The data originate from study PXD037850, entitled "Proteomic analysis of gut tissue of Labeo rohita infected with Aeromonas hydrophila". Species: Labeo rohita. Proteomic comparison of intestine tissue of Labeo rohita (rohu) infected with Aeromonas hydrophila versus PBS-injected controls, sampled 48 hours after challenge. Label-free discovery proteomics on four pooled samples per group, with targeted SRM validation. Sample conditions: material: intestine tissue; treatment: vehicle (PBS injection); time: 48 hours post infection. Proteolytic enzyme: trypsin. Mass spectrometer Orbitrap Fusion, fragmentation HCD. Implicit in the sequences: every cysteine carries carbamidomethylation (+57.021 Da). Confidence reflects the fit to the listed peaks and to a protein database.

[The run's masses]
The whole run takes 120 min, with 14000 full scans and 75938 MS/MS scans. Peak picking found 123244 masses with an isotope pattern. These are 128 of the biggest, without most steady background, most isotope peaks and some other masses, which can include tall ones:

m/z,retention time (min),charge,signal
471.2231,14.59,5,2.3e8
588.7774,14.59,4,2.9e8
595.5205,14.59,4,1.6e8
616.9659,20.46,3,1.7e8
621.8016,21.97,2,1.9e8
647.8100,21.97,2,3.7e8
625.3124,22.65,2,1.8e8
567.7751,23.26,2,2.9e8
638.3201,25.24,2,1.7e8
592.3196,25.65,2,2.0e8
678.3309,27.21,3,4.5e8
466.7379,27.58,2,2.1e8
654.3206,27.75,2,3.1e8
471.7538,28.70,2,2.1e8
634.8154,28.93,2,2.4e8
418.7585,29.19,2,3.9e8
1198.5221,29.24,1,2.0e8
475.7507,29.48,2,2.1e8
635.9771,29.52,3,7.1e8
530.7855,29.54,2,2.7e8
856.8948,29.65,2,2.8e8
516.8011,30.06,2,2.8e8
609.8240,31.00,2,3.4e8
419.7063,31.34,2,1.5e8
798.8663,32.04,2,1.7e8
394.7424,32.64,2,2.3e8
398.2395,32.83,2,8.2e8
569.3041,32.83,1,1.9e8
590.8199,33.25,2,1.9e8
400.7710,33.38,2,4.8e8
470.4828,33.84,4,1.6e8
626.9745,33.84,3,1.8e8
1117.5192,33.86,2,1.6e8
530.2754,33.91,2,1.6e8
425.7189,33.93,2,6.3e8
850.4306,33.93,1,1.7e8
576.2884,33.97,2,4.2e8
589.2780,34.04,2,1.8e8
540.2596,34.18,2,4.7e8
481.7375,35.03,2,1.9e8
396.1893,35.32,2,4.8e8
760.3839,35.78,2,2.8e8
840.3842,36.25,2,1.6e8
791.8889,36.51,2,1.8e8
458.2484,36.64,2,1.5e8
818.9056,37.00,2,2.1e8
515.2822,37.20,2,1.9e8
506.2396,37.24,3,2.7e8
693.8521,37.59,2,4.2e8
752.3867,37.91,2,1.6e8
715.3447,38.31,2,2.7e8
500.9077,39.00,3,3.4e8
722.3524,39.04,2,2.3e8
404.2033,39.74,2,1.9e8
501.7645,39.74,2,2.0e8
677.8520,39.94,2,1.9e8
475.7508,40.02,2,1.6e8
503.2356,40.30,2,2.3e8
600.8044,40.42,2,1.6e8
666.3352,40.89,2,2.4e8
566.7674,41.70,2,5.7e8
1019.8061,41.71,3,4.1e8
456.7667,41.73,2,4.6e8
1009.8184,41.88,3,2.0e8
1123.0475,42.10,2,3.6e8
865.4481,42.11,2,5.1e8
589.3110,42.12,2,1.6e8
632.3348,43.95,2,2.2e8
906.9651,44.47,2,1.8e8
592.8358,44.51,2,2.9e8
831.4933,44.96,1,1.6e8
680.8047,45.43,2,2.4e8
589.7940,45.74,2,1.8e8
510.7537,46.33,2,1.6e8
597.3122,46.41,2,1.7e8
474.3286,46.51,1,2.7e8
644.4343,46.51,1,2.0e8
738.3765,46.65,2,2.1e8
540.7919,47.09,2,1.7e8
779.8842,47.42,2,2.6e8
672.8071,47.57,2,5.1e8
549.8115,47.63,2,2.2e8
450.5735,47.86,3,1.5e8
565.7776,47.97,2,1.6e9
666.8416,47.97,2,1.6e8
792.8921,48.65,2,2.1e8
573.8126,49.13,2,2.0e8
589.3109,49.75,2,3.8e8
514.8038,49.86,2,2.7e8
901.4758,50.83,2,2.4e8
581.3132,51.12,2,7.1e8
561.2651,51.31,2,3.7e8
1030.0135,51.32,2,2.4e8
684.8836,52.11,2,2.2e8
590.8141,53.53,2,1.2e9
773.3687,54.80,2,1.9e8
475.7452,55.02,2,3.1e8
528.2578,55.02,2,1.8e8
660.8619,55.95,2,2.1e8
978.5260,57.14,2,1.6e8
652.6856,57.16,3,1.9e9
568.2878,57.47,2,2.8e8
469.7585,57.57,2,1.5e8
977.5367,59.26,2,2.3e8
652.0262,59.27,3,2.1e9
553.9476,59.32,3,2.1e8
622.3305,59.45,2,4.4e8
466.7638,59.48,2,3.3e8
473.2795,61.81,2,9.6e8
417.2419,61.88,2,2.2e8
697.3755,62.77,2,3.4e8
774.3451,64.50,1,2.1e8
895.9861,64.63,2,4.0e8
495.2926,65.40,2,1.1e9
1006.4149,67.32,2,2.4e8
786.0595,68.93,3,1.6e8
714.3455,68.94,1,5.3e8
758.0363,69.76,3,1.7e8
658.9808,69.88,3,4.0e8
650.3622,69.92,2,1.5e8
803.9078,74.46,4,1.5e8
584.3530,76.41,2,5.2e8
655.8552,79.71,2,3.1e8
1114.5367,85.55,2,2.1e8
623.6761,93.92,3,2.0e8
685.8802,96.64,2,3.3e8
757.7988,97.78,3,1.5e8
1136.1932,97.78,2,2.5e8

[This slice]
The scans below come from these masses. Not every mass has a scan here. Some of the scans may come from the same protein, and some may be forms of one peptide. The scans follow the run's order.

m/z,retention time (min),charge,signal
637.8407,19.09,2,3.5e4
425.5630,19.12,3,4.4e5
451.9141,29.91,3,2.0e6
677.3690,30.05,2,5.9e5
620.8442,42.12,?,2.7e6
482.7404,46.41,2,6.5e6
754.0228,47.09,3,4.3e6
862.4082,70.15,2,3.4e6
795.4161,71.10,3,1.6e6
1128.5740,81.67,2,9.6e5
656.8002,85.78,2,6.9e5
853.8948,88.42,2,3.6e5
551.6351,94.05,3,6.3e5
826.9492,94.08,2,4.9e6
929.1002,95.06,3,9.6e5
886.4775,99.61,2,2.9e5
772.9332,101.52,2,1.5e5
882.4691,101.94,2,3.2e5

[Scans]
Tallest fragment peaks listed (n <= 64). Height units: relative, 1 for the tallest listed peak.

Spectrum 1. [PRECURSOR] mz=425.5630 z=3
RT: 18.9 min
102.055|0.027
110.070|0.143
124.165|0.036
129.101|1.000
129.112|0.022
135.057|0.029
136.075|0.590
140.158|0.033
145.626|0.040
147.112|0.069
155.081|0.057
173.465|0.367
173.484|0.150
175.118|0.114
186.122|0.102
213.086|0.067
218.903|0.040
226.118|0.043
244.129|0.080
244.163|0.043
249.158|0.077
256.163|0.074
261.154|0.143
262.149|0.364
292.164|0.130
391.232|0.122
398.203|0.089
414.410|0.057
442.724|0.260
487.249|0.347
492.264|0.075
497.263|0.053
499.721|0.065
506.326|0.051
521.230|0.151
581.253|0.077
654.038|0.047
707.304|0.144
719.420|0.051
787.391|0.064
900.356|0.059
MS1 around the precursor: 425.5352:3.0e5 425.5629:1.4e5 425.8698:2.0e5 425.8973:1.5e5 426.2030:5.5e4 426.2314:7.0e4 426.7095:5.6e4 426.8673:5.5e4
First choice: YKVPDGKPENK - high, 99%
Explained peaks:
y1	147.112
y2	261.154
y4	487.249
y4²⁺	244.129
y7	787.391
y8²⁺	442.724
y9²⁺	492.264
b2	292.164
b3	391.232
y1-H2O	129.101
int. PDGK	398.203
immonium E	102.055
immonium Y	136.075

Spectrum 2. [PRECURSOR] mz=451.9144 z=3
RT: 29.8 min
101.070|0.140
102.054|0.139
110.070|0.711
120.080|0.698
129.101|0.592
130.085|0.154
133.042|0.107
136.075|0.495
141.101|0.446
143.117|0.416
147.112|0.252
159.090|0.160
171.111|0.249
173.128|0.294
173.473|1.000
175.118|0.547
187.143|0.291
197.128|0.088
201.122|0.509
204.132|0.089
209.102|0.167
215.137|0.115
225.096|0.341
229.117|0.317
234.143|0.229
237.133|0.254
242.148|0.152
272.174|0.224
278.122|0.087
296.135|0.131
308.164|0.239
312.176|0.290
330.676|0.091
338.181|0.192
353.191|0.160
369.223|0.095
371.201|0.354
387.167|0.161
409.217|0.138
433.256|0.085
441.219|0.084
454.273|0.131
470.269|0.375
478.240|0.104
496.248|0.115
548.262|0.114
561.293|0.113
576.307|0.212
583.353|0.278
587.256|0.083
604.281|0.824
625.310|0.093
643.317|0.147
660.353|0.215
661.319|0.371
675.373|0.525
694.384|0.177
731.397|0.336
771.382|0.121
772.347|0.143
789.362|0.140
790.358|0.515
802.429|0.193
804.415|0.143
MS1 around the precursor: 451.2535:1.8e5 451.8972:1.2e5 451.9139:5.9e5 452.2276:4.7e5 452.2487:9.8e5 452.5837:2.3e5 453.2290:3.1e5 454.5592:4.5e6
First choice: LSHASFQIVHSK - high, 99%
Explained peaks:
y1	147.112
y2	234.143
y3	371.201
y4	470.269
y5	583.353
b2	201.122
b3	338.181
b4	409.217
b5	496.248
b6	643.317
y1-H2O	129.101
y1-NH3	130.085
y3-H2O	353.191
y6-NH3	694.384
b5-H2O	478.240
b6-H2O	625.310
a2	173.128
int. SHA-H2O	278.122
int. SHA	296.135
immonium Q	101.070
immonium H	110.070
immonium F	120.080

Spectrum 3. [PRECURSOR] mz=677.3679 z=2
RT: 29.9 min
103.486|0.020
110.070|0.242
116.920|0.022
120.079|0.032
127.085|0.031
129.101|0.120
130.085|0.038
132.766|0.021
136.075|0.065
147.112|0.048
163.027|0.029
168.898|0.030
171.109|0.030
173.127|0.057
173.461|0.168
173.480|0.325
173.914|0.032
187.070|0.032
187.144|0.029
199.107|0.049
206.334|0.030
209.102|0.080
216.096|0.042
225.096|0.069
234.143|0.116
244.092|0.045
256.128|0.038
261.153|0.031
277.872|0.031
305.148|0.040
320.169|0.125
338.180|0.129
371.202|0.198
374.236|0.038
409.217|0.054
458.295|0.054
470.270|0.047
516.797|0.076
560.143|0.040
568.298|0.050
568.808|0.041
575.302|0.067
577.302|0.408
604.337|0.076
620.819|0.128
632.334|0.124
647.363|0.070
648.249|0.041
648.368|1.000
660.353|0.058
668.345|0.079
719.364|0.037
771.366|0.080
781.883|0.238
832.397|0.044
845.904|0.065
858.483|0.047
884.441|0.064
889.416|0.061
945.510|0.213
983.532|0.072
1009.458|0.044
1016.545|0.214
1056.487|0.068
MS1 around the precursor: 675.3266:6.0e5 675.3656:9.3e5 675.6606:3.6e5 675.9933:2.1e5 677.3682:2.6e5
The same neutral mass as scan 2, at another charge and at about the same time. Shared peaks include that scan's b3, b4, y1, y2, y3 and y4.
First choice: LSHASFQIVHSK - high, 99%
Explained peaks:
y1	147.112
y2	234.143
y3	371.202
y4	470.270
y7	858.483
y8	945.510
y9	1016.545
y10²⁺	577.302
y11²⁺	620.819
b3	338.180
b4	409.217
b9	983.532
y1-H2O	129.101
y1-NH3	130.085
y10-H2O²⁺	568.298
b3-H2O	320.169
a2	173.127
immonium H	110.070
immonium F	120.079

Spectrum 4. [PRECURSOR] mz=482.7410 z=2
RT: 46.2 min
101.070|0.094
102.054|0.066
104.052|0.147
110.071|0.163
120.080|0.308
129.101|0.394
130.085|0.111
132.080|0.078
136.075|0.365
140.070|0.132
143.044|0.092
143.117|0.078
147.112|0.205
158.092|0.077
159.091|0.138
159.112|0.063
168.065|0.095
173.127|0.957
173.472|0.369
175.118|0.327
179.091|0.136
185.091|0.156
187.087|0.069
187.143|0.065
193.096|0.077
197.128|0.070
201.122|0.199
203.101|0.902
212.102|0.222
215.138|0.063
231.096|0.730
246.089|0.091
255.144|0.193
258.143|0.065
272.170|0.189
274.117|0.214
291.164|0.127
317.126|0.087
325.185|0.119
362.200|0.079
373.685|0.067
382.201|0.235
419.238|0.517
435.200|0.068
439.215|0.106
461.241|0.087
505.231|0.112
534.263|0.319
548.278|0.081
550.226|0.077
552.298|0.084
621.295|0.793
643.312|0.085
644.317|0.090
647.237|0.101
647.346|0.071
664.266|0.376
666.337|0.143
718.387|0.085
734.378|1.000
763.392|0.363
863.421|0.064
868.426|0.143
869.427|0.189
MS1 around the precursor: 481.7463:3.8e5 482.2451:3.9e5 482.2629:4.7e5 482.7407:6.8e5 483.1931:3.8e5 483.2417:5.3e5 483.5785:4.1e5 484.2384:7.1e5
First choice: TEISDFPR - high, 99%
Explained peaks:
y1	175.118
y2	272.170
y3	419.238
y4	534.263
y5	621.295
y6	734.378
y7	863.421
b2	231.096
y1-NH3	158.092
y2-NH3	255.144
a2	203.101
int. IS-CO	173.127
int. IS	201.122
immonium E	102.054
immonium F	120.080

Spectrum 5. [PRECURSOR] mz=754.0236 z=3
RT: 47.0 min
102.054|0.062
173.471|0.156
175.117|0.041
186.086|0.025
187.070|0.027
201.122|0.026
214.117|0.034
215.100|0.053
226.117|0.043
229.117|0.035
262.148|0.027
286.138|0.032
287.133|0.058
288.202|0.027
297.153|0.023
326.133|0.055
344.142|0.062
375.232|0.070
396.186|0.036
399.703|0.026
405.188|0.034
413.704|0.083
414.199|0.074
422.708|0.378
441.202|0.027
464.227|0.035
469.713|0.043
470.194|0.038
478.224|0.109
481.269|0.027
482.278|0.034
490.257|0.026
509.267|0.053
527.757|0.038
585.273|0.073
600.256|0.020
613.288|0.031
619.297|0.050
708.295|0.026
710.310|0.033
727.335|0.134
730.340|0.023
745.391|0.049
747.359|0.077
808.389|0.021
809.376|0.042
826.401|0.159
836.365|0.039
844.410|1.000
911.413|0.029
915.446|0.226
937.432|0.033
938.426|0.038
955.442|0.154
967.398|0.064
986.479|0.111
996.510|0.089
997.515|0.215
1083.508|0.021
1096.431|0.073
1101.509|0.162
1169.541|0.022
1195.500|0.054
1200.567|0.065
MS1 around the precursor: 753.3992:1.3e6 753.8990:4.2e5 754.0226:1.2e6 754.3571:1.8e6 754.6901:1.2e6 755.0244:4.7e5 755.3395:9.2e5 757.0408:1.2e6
First choice: unassigned

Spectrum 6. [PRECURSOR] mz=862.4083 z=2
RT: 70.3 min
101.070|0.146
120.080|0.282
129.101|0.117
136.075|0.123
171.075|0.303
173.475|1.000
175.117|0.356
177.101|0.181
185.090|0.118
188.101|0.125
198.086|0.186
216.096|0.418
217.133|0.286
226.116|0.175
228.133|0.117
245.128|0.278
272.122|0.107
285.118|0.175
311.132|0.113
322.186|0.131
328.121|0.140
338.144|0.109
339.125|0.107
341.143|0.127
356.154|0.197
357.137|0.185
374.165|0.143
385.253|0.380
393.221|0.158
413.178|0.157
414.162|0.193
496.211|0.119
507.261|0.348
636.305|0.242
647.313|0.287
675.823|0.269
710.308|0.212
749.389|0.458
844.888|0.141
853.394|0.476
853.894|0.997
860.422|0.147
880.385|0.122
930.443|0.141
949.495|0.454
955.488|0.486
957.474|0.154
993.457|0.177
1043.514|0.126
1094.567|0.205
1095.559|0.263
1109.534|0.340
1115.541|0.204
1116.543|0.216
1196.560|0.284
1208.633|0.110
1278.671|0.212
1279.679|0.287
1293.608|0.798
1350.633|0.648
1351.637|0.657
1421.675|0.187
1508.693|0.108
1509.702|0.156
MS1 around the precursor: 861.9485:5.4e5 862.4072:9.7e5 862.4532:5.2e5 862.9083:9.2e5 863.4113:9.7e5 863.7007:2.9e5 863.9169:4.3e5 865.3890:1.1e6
First choice: QSSAGPSCSLLENAFR - high, 99%
Explained peaks:
y1	175.117
y2	322.186
y3	393.221
y4	507.261
y5	636.305
y6	749.389
y8	949.495
y9	1109.534
y10	1196.560
y11	1293.608
y11²⁺	647.313
y12	1350.633
y12²⁺	675.823
y13	1421.675
y14	1508.693
b2	216.096
b4	374.165
b2-H2O	198.086
b3-H2O	285.118
b4-H2O	356.154
b4-NH3	357.137
b5-H2O	413.178
b5-NH3	414.162
a1	101.070
a2	188.101
precursor-H2O²⁺	853.394
precursor-NH3²⁺	853.894
int. PS	185.090
int. AGP	226.116
immonium F	120.080
y12 isotope	1351.637
y14 isotope	1509.702

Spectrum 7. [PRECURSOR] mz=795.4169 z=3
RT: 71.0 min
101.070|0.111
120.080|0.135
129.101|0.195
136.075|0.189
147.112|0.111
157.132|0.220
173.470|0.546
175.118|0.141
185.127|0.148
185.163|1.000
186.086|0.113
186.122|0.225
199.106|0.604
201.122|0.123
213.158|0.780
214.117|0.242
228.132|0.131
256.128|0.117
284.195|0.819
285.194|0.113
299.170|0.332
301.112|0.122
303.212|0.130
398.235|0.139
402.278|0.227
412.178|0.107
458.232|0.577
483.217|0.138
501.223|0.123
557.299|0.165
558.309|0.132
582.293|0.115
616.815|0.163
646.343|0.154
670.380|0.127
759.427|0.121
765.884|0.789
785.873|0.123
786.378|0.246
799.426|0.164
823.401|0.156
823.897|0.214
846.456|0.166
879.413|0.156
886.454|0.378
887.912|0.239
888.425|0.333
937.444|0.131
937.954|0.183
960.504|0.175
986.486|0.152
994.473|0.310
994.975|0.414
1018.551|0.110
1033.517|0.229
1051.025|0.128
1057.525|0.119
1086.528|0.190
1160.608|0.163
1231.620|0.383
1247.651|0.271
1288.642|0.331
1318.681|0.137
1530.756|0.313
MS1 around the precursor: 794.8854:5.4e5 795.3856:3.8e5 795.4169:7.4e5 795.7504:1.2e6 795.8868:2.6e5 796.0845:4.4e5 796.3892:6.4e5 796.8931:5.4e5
First choice: VIAINVEDPDASSLNSIEDVRK - high, 99%
Explained peaks:
y1	147.112
y2	303.212
y3	402.278
y5	646.343
y6	759.427
y7	846.456
y8	960.504
y10	1160.608
y11	1247.651
y12	1318.681
y14	1530.756
y14²⁺	765.884
y15²⁺	823.401
y16²⁺	887.912
y17²⁺	937.444
y18²⁺	994.473
y19²⁺	1051.025
y20²⁺	1086.528
b2	213.158
b3	284.195
y1-H2O	129.101
y16-NH3²⁺	879.413
a2	185.163
int. IA-CO	157.132
int. IA	185.127
int. NV-CO	186.122
int. SL	201.122
int. NV	214.117
int. IN	228.132
int. AIN	299.170
int. AINV	398.235
y15²⁺ isotope	823.897
y17²⁺ isotope	937.954
y18²⁺ isotope	994.975
Probable second peptide in the scan: DGQGPTFSELVGPER/2 at m/z 794.88, with y1 175.118, b3 301.112, y4 458.232, y5 557.299, y6 670.380, y7 799.426, y8 886.454, y9 1033.517, y11 1231.620, y12 1288.642

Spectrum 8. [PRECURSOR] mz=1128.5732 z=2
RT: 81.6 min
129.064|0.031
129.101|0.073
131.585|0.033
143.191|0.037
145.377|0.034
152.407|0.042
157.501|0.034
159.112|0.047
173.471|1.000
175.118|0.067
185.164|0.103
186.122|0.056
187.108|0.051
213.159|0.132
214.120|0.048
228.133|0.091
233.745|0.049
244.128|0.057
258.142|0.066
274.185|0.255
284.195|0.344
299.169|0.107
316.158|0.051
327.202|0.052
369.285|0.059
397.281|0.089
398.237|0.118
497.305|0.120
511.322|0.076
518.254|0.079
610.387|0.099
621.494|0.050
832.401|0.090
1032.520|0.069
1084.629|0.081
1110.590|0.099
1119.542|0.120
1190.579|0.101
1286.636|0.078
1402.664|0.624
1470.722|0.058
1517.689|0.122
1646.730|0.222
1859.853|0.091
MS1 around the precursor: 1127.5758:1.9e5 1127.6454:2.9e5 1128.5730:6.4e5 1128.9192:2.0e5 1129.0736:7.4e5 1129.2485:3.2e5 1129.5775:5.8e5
Relative to scan 7, the neutral mass is about 128.10 Da lighter. The peaks in common include that scan's b2 and b3. Moved by the same mass: scan 7's y2 to 175.118 (y1 here), y3 to 274.185 (y2 here), y5 to 518.254 (y4 here), y8 to 832.401 (y7 here), y10 to 1032.520 (y9 here).
First choice: VIAINVEDPDASSLNSIEDVR - high, 99%
Explained peaks:
y1	175.118
y2	274.185
y4	518.254
y7	832.401
y9	1032.520
y10	1119.542
y11	1190.579
y13	1402.664
y14	1517.689
y15	1646.730
y17	1859.853
b2	213.159
b3	284.195
b4	397.281
b5	511.322
b6	610.387
a2	185.164
a4	369.285
int. IN	228.133
int. AIN	299.169
int. INV	327.202
int. AINV	398.237

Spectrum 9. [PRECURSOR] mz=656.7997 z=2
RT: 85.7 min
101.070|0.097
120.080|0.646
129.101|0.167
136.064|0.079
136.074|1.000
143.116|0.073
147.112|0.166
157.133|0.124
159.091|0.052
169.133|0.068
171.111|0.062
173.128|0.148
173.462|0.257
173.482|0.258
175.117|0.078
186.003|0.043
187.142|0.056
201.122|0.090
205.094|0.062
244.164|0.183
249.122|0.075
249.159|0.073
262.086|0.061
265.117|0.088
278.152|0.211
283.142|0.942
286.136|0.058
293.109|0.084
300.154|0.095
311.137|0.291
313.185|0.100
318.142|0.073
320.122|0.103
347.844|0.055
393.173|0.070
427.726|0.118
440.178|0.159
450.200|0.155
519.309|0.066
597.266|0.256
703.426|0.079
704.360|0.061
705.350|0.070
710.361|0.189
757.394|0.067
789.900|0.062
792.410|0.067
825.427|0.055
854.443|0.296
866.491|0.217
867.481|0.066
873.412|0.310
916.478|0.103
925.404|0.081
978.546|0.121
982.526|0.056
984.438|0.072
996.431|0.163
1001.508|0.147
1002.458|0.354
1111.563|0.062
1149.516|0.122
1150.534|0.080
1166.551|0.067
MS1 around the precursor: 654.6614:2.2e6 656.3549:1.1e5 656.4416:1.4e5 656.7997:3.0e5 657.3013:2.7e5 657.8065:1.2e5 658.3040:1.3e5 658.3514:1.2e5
First choice: YFEYIFGDMK - high, 99%
Explained peaks:
y1	147.112
y2	278.152
y3	393.173
y4	450.200
y5	597.266
y6	710.361
y7	873.412
y8	1002.458
y9	1149.516
b2	311.137
b3	440.178
y1-H2O	129.101
y8-H2O	984.438
a2	283.142
int. FG	205.094
int. EY-CO	265.117
int. EY	293.109
int. FGD	320.122
immonium F	120.080
immonium Y	136.074

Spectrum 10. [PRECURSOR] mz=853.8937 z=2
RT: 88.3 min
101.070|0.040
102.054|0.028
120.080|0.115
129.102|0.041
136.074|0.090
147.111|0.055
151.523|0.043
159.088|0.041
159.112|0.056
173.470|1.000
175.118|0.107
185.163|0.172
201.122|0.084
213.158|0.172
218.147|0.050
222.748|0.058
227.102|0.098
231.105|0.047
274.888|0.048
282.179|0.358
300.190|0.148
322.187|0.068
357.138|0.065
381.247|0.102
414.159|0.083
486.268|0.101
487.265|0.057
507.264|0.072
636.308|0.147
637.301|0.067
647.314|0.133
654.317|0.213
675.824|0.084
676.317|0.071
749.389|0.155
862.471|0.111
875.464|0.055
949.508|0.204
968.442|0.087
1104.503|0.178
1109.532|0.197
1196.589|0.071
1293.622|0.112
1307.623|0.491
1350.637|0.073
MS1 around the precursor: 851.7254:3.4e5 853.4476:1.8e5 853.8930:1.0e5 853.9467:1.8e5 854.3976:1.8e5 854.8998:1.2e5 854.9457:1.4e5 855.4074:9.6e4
Compared with scan 6, this peptide measures about 17.03 Da lighter. Shared peaks include scan 6's y5, y6, y8, y9, y11, y11²⁺, y12 and y12²⁺. Shifted by that mass: that scan's b4 to 357.138.
First choice: (-17.03)-QSSAGPSCSLLENAFR - high, 99%
Explained peaks:
y1	175.118
y2	322.187
y4	507.264
y5	636.308
y6	749.389
y7	862.471
y8	949.508
y9	1109.532
y11	1293.622
y11²⁺	647.314
y12	1350.637
y12²⁺	675.824
b4	357.138
b5	414.159
immonium Q	101.070
immonium E	102.054
immonium F	120.080

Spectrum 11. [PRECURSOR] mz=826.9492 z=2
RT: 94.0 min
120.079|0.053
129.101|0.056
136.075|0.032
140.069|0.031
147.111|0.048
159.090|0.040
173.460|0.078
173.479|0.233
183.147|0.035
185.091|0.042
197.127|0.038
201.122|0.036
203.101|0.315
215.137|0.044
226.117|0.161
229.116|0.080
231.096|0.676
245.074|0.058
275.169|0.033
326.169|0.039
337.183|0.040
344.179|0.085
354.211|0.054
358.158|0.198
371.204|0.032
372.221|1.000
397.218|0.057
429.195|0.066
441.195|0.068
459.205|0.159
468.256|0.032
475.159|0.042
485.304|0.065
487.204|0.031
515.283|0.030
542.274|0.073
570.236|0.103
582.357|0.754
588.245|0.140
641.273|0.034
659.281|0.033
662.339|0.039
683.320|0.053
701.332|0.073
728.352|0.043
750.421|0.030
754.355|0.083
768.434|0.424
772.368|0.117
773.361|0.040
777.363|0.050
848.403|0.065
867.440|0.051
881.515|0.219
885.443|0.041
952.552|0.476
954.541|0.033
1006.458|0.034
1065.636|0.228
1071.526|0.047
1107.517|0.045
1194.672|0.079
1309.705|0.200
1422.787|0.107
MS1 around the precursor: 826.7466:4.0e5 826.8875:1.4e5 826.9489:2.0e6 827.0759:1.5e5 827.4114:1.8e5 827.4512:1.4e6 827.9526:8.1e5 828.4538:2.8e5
First choice: TELDEIALWPLPQK - high, 99%
Explained peaks:
y1	147.111
y2	275.169
y3	372.221
y4	485.304
y5	582.357
y6	768.434
y7	881.515
y8	952.552
y9	1065.636
y10	1194.672
y11	1309.705
y12	1422.787
b2	231.096
b3	344.179
b4	459.205
b5	588.245
b6	701.332
b7	772.368
b8	885.443
b9	1071.526
y1-H2O	129.101
y3-H2O	354.211
b3-H2O	326.169
b4-H2O	441.195
b5-H2O	570.236
b6-H2O	683.320
b7-H2O	754.355
b8-H2O	867.440
a2	203.101
int. LD-CO	201.122
int. PQ	226.117
int. LD	229.116
int. DE	245.074
int. ELD	358.158
int. ALW	371.204
int. LWP	397.218
int. DEIA	429.195
int. ALWP	468.256
immonium W	159.090

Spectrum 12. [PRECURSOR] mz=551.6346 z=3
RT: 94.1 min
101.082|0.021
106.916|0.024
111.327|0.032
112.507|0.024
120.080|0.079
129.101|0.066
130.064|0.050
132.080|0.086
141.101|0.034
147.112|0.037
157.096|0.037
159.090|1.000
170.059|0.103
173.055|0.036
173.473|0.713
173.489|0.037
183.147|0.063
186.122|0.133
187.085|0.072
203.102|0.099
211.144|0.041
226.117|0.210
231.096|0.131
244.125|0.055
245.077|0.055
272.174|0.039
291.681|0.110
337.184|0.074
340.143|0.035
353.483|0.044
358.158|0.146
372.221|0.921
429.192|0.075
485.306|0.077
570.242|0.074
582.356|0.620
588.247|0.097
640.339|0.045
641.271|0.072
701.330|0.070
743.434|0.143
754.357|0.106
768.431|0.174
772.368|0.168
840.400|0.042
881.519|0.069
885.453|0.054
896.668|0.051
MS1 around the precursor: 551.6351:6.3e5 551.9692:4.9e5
The same neutral mass as scan 11, at another charge and at about the same time. Recurring here: that scan's b7, b8, y1, y3, y4, y5, y6 and y7.
First choice: TELDEIALWPLPQK - high, 99%
Explained peaks:
y1	147.112
y3	372.221
y4	485.306
y5	582.356
y5²⁺	291.681
y6	768.431
y7	881.519
b2	231.096
b5	588.247
b6	701.330
b7	772.368
b8	885.453
y1-H2O	129.101
b5-H2O	570.242
b7-H2O	754.357
a2	203.102
int. PL-CO	183.147
int. PL	211.144
int. PQ	226.117
int. DE	245.077
int. ELD	358.158
int. DEIA	429.192
immonium W	159.090

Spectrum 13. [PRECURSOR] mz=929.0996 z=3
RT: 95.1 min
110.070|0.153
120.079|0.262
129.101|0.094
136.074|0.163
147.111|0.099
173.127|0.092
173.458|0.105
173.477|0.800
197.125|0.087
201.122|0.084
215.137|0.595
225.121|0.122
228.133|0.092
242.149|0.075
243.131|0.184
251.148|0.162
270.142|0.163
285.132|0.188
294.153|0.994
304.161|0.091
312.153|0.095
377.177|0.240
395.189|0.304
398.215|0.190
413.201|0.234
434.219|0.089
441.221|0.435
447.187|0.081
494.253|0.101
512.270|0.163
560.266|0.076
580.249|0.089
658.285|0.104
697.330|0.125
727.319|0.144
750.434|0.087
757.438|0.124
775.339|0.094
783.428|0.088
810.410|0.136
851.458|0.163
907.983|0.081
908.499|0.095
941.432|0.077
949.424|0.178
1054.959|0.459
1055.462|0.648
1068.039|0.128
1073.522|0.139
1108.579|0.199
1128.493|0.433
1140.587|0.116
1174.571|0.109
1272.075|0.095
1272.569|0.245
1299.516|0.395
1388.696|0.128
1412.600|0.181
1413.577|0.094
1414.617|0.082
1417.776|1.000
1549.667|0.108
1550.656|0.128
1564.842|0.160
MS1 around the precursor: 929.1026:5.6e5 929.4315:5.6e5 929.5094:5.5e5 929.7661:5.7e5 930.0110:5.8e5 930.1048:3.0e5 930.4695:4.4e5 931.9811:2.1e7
First choice: EISTVFPDAYIHLGGDEVDFSCWK - fairly high, 90%
Explained peaks:
y1	147.111
y4	580.249
y5	727.319
y11	1299.516
y12	1412.600
y13	1549.667
y13²⁺	775.339
y18²⁺	1054.959
y19²⁺	1128.493
y22²⁺	1272.075
b2	243.131
y1-H2O	129.101
b2-H2O	225.121
b3-H2O	312.153
b4-H2O	413.201
b5-H2O	512.270
a2	215.137
int. LGG	228.133
int. PDAYI	560.266
immonium H	110.070
immonium F	120.079
immonium Y	136.074
y18²⁺ isotope	1055.462
y22²⁺ isotope	1272.569

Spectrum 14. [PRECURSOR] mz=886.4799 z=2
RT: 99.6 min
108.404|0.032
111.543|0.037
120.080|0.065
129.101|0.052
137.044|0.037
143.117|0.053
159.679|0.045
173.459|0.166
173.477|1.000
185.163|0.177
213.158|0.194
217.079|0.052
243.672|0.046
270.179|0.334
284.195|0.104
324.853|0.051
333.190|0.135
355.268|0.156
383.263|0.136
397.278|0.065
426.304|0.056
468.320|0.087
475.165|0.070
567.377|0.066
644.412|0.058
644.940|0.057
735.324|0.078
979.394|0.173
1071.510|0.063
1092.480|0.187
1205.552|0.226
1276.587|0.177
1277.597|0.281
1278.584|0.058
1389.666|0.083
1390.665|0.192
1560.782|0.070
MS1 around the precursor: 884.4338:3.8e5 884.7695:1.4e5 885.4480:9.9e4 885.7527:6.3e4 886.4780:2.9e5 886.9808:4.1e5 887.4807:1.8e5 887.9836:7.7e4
First choice: VLGILALIDEGETDWK - high, 99%
Explained peaks:
y2	333.190
y6	735.324
y8	979.394
y9	1092.480
y10	1205.552
y11	1276.587
y12	1389.666
b2	213.158
b3	270.179
b4	383.263
b6	567.377
y1-H2O	129.101
a2	185.163
a4	355.268
int. LGI	284.195
int. LGIL	397.278

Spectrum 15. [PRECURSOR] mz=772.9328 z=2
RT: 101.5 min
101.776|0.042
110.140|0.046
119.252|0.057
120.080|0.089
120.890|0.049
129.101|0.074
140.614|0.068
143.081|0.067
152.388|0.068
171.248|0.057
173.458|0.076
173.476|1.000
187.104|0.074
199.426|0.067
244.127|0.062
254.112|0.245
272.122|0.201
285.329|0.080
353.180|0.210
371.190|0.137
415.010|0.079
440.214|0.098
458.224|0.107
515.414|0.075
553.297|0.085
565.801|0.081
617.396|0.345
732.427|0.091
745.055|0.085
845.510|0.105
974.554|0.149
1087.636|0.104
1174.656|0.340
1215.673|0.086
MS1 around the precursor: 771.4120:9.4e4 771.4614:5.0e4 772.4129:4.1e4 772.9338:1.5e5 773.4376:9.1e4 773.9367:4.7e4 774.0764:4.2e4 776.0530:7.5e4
First choice: (+42.01)-AGTVSLELDPIFLK - high, 99%
Explained peaks:
y5	617.396
y6	732.427
y7	845.510
y8	974.554
y9	1087.636
y10	1174.656
b3	272.122
b4	371.190
b5	458.224
y1-H2O	129.101
b3-H2O	254.112
b4-H2O	353.180
b5-H2O	440.214
b6-H2O	553.297
a2	143.081
a3	244.127
immonium F	120.080

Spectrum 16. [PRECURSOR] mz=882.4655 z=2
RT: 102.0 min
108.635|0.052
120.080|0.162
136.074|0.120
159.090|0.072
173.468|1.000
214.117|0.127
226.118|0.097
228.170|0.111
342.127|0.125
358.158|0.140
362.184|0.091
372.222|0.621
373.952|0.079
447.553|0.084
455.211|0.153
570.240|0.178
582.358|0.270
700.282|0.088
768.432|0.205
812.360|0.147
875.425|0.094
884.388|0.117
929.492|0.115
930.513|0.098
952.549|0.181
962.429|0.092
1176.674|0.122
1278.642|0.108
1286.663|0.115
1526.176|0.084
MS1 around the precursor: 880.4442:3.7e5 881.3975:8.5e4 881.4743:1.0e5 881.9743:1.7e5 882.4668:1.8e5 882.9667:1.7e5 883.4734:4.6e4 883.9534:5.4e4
Against scan 11, the neutral mass is about 111.03 Da heavier. Shared peaks include scan 11's y3, y5, y6 and y8. Shifted by that mass: that scan's b2 to 342.127 (b3 here), b3 to 455.211 (b4 here), b4 to 570.240 (b5 here), b6 to 812.360 (b7 here).
First choice: (-17.03)-QTELDEIALWPLPQK - high, 99%
Explained peaks:
y3	372.222
y5	582.358
y6	768.432
y8	952.549
b3	342.127
b4	455.211
b5	570.240
b7	812.360
y10-H2O	1176.674
int. PQ	226.118
int. ELD	358.158
immonium W	159.090

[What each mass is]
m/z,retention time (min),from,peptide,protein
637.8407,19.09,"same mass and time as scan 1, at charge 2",YKVPDGKPENK,Integrator complex subunit 12 (A0ABQ8N218)
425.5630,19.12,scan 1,YKVPDGKPENK,Integrator complex subunit 12 (A0ABQ8N218)
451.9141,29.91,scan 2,LSHASFQIVHSK,Beta-hexosaminidase (A0ABQ8MP34)
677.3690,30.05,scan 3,LSHASFQIVHSK,Beta-hexosaminidase (A0ABQ8MP34)
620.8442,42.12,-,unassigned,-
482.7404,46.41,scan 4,TEISDFPR,Beta-hexosaminidase (A0ABQ8MP34)
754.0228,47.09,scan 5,unassigned,-
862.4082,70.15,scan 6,QSSAGPSCSLLENAFR,Beta-hexosaminidase (A0ABQ8MP34)
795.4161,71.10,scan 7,VIAINVEDPDASSLNSIEDVRK,Integrator complex subunit 12 (A0ABQ8N218)
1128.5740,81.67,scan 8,VIAINVEDPDASSLNSIEDVR,Integrator complex subunit 12 (A0ABQ8N218)
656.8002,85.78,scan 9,YFEYIFGDMK,Beta-hexosaminidase (A0ABQ8MP34)
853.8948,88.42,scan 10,(-17.03)-QSSAGPSCSLLENAFR,Beta-hexosaminidase (A0ABQ8MP34)
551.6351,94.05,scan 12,TELDEIALWPLPQK,Beta-hexosaminidase (A0ABQ8MP34)
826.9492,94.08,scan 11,TELDEIALWPLPQK,Beta-hexosaminidase (A0ABQ8MP34)
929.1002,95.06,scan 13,EISTVFPDAYIHLGGDEVDFSCWK,Beta-hexosaminidase (A0ABQ8MP34)
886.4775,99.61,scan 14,VLGILALIDEGETDWK,Integrator complex subunit 12 (A0ABQ8N218)
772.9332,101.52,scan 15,(+42.01)-AGTVSLELDPIFLK,Integrator complex subunit 12 (A0ABQ8N218)
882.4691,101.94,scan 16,(-17.03)-QTELDEIALWPLPQK,Beta-hexosaminidase (A0ABQ8MP34)

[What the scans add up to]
- Scans 1, 7, 8, 14 and 15: 5 peptides of Integrator complex subunit 12 (H4Q32_005267, A0ABQ8N218). These scans cover residues 2-15, 737-774 and 790-800 of its 882 residues.
- Scans 2, 3, 4, 6, 9, 10, 11, 12, 13 and 16: 7 peptides of Beta-hexosaminidase (H4Q32_002859, A0ABQ8MP34). These scans cover residues 29-43, 53-80, 82-91, 174-181 and 303-326 of its 578 residues.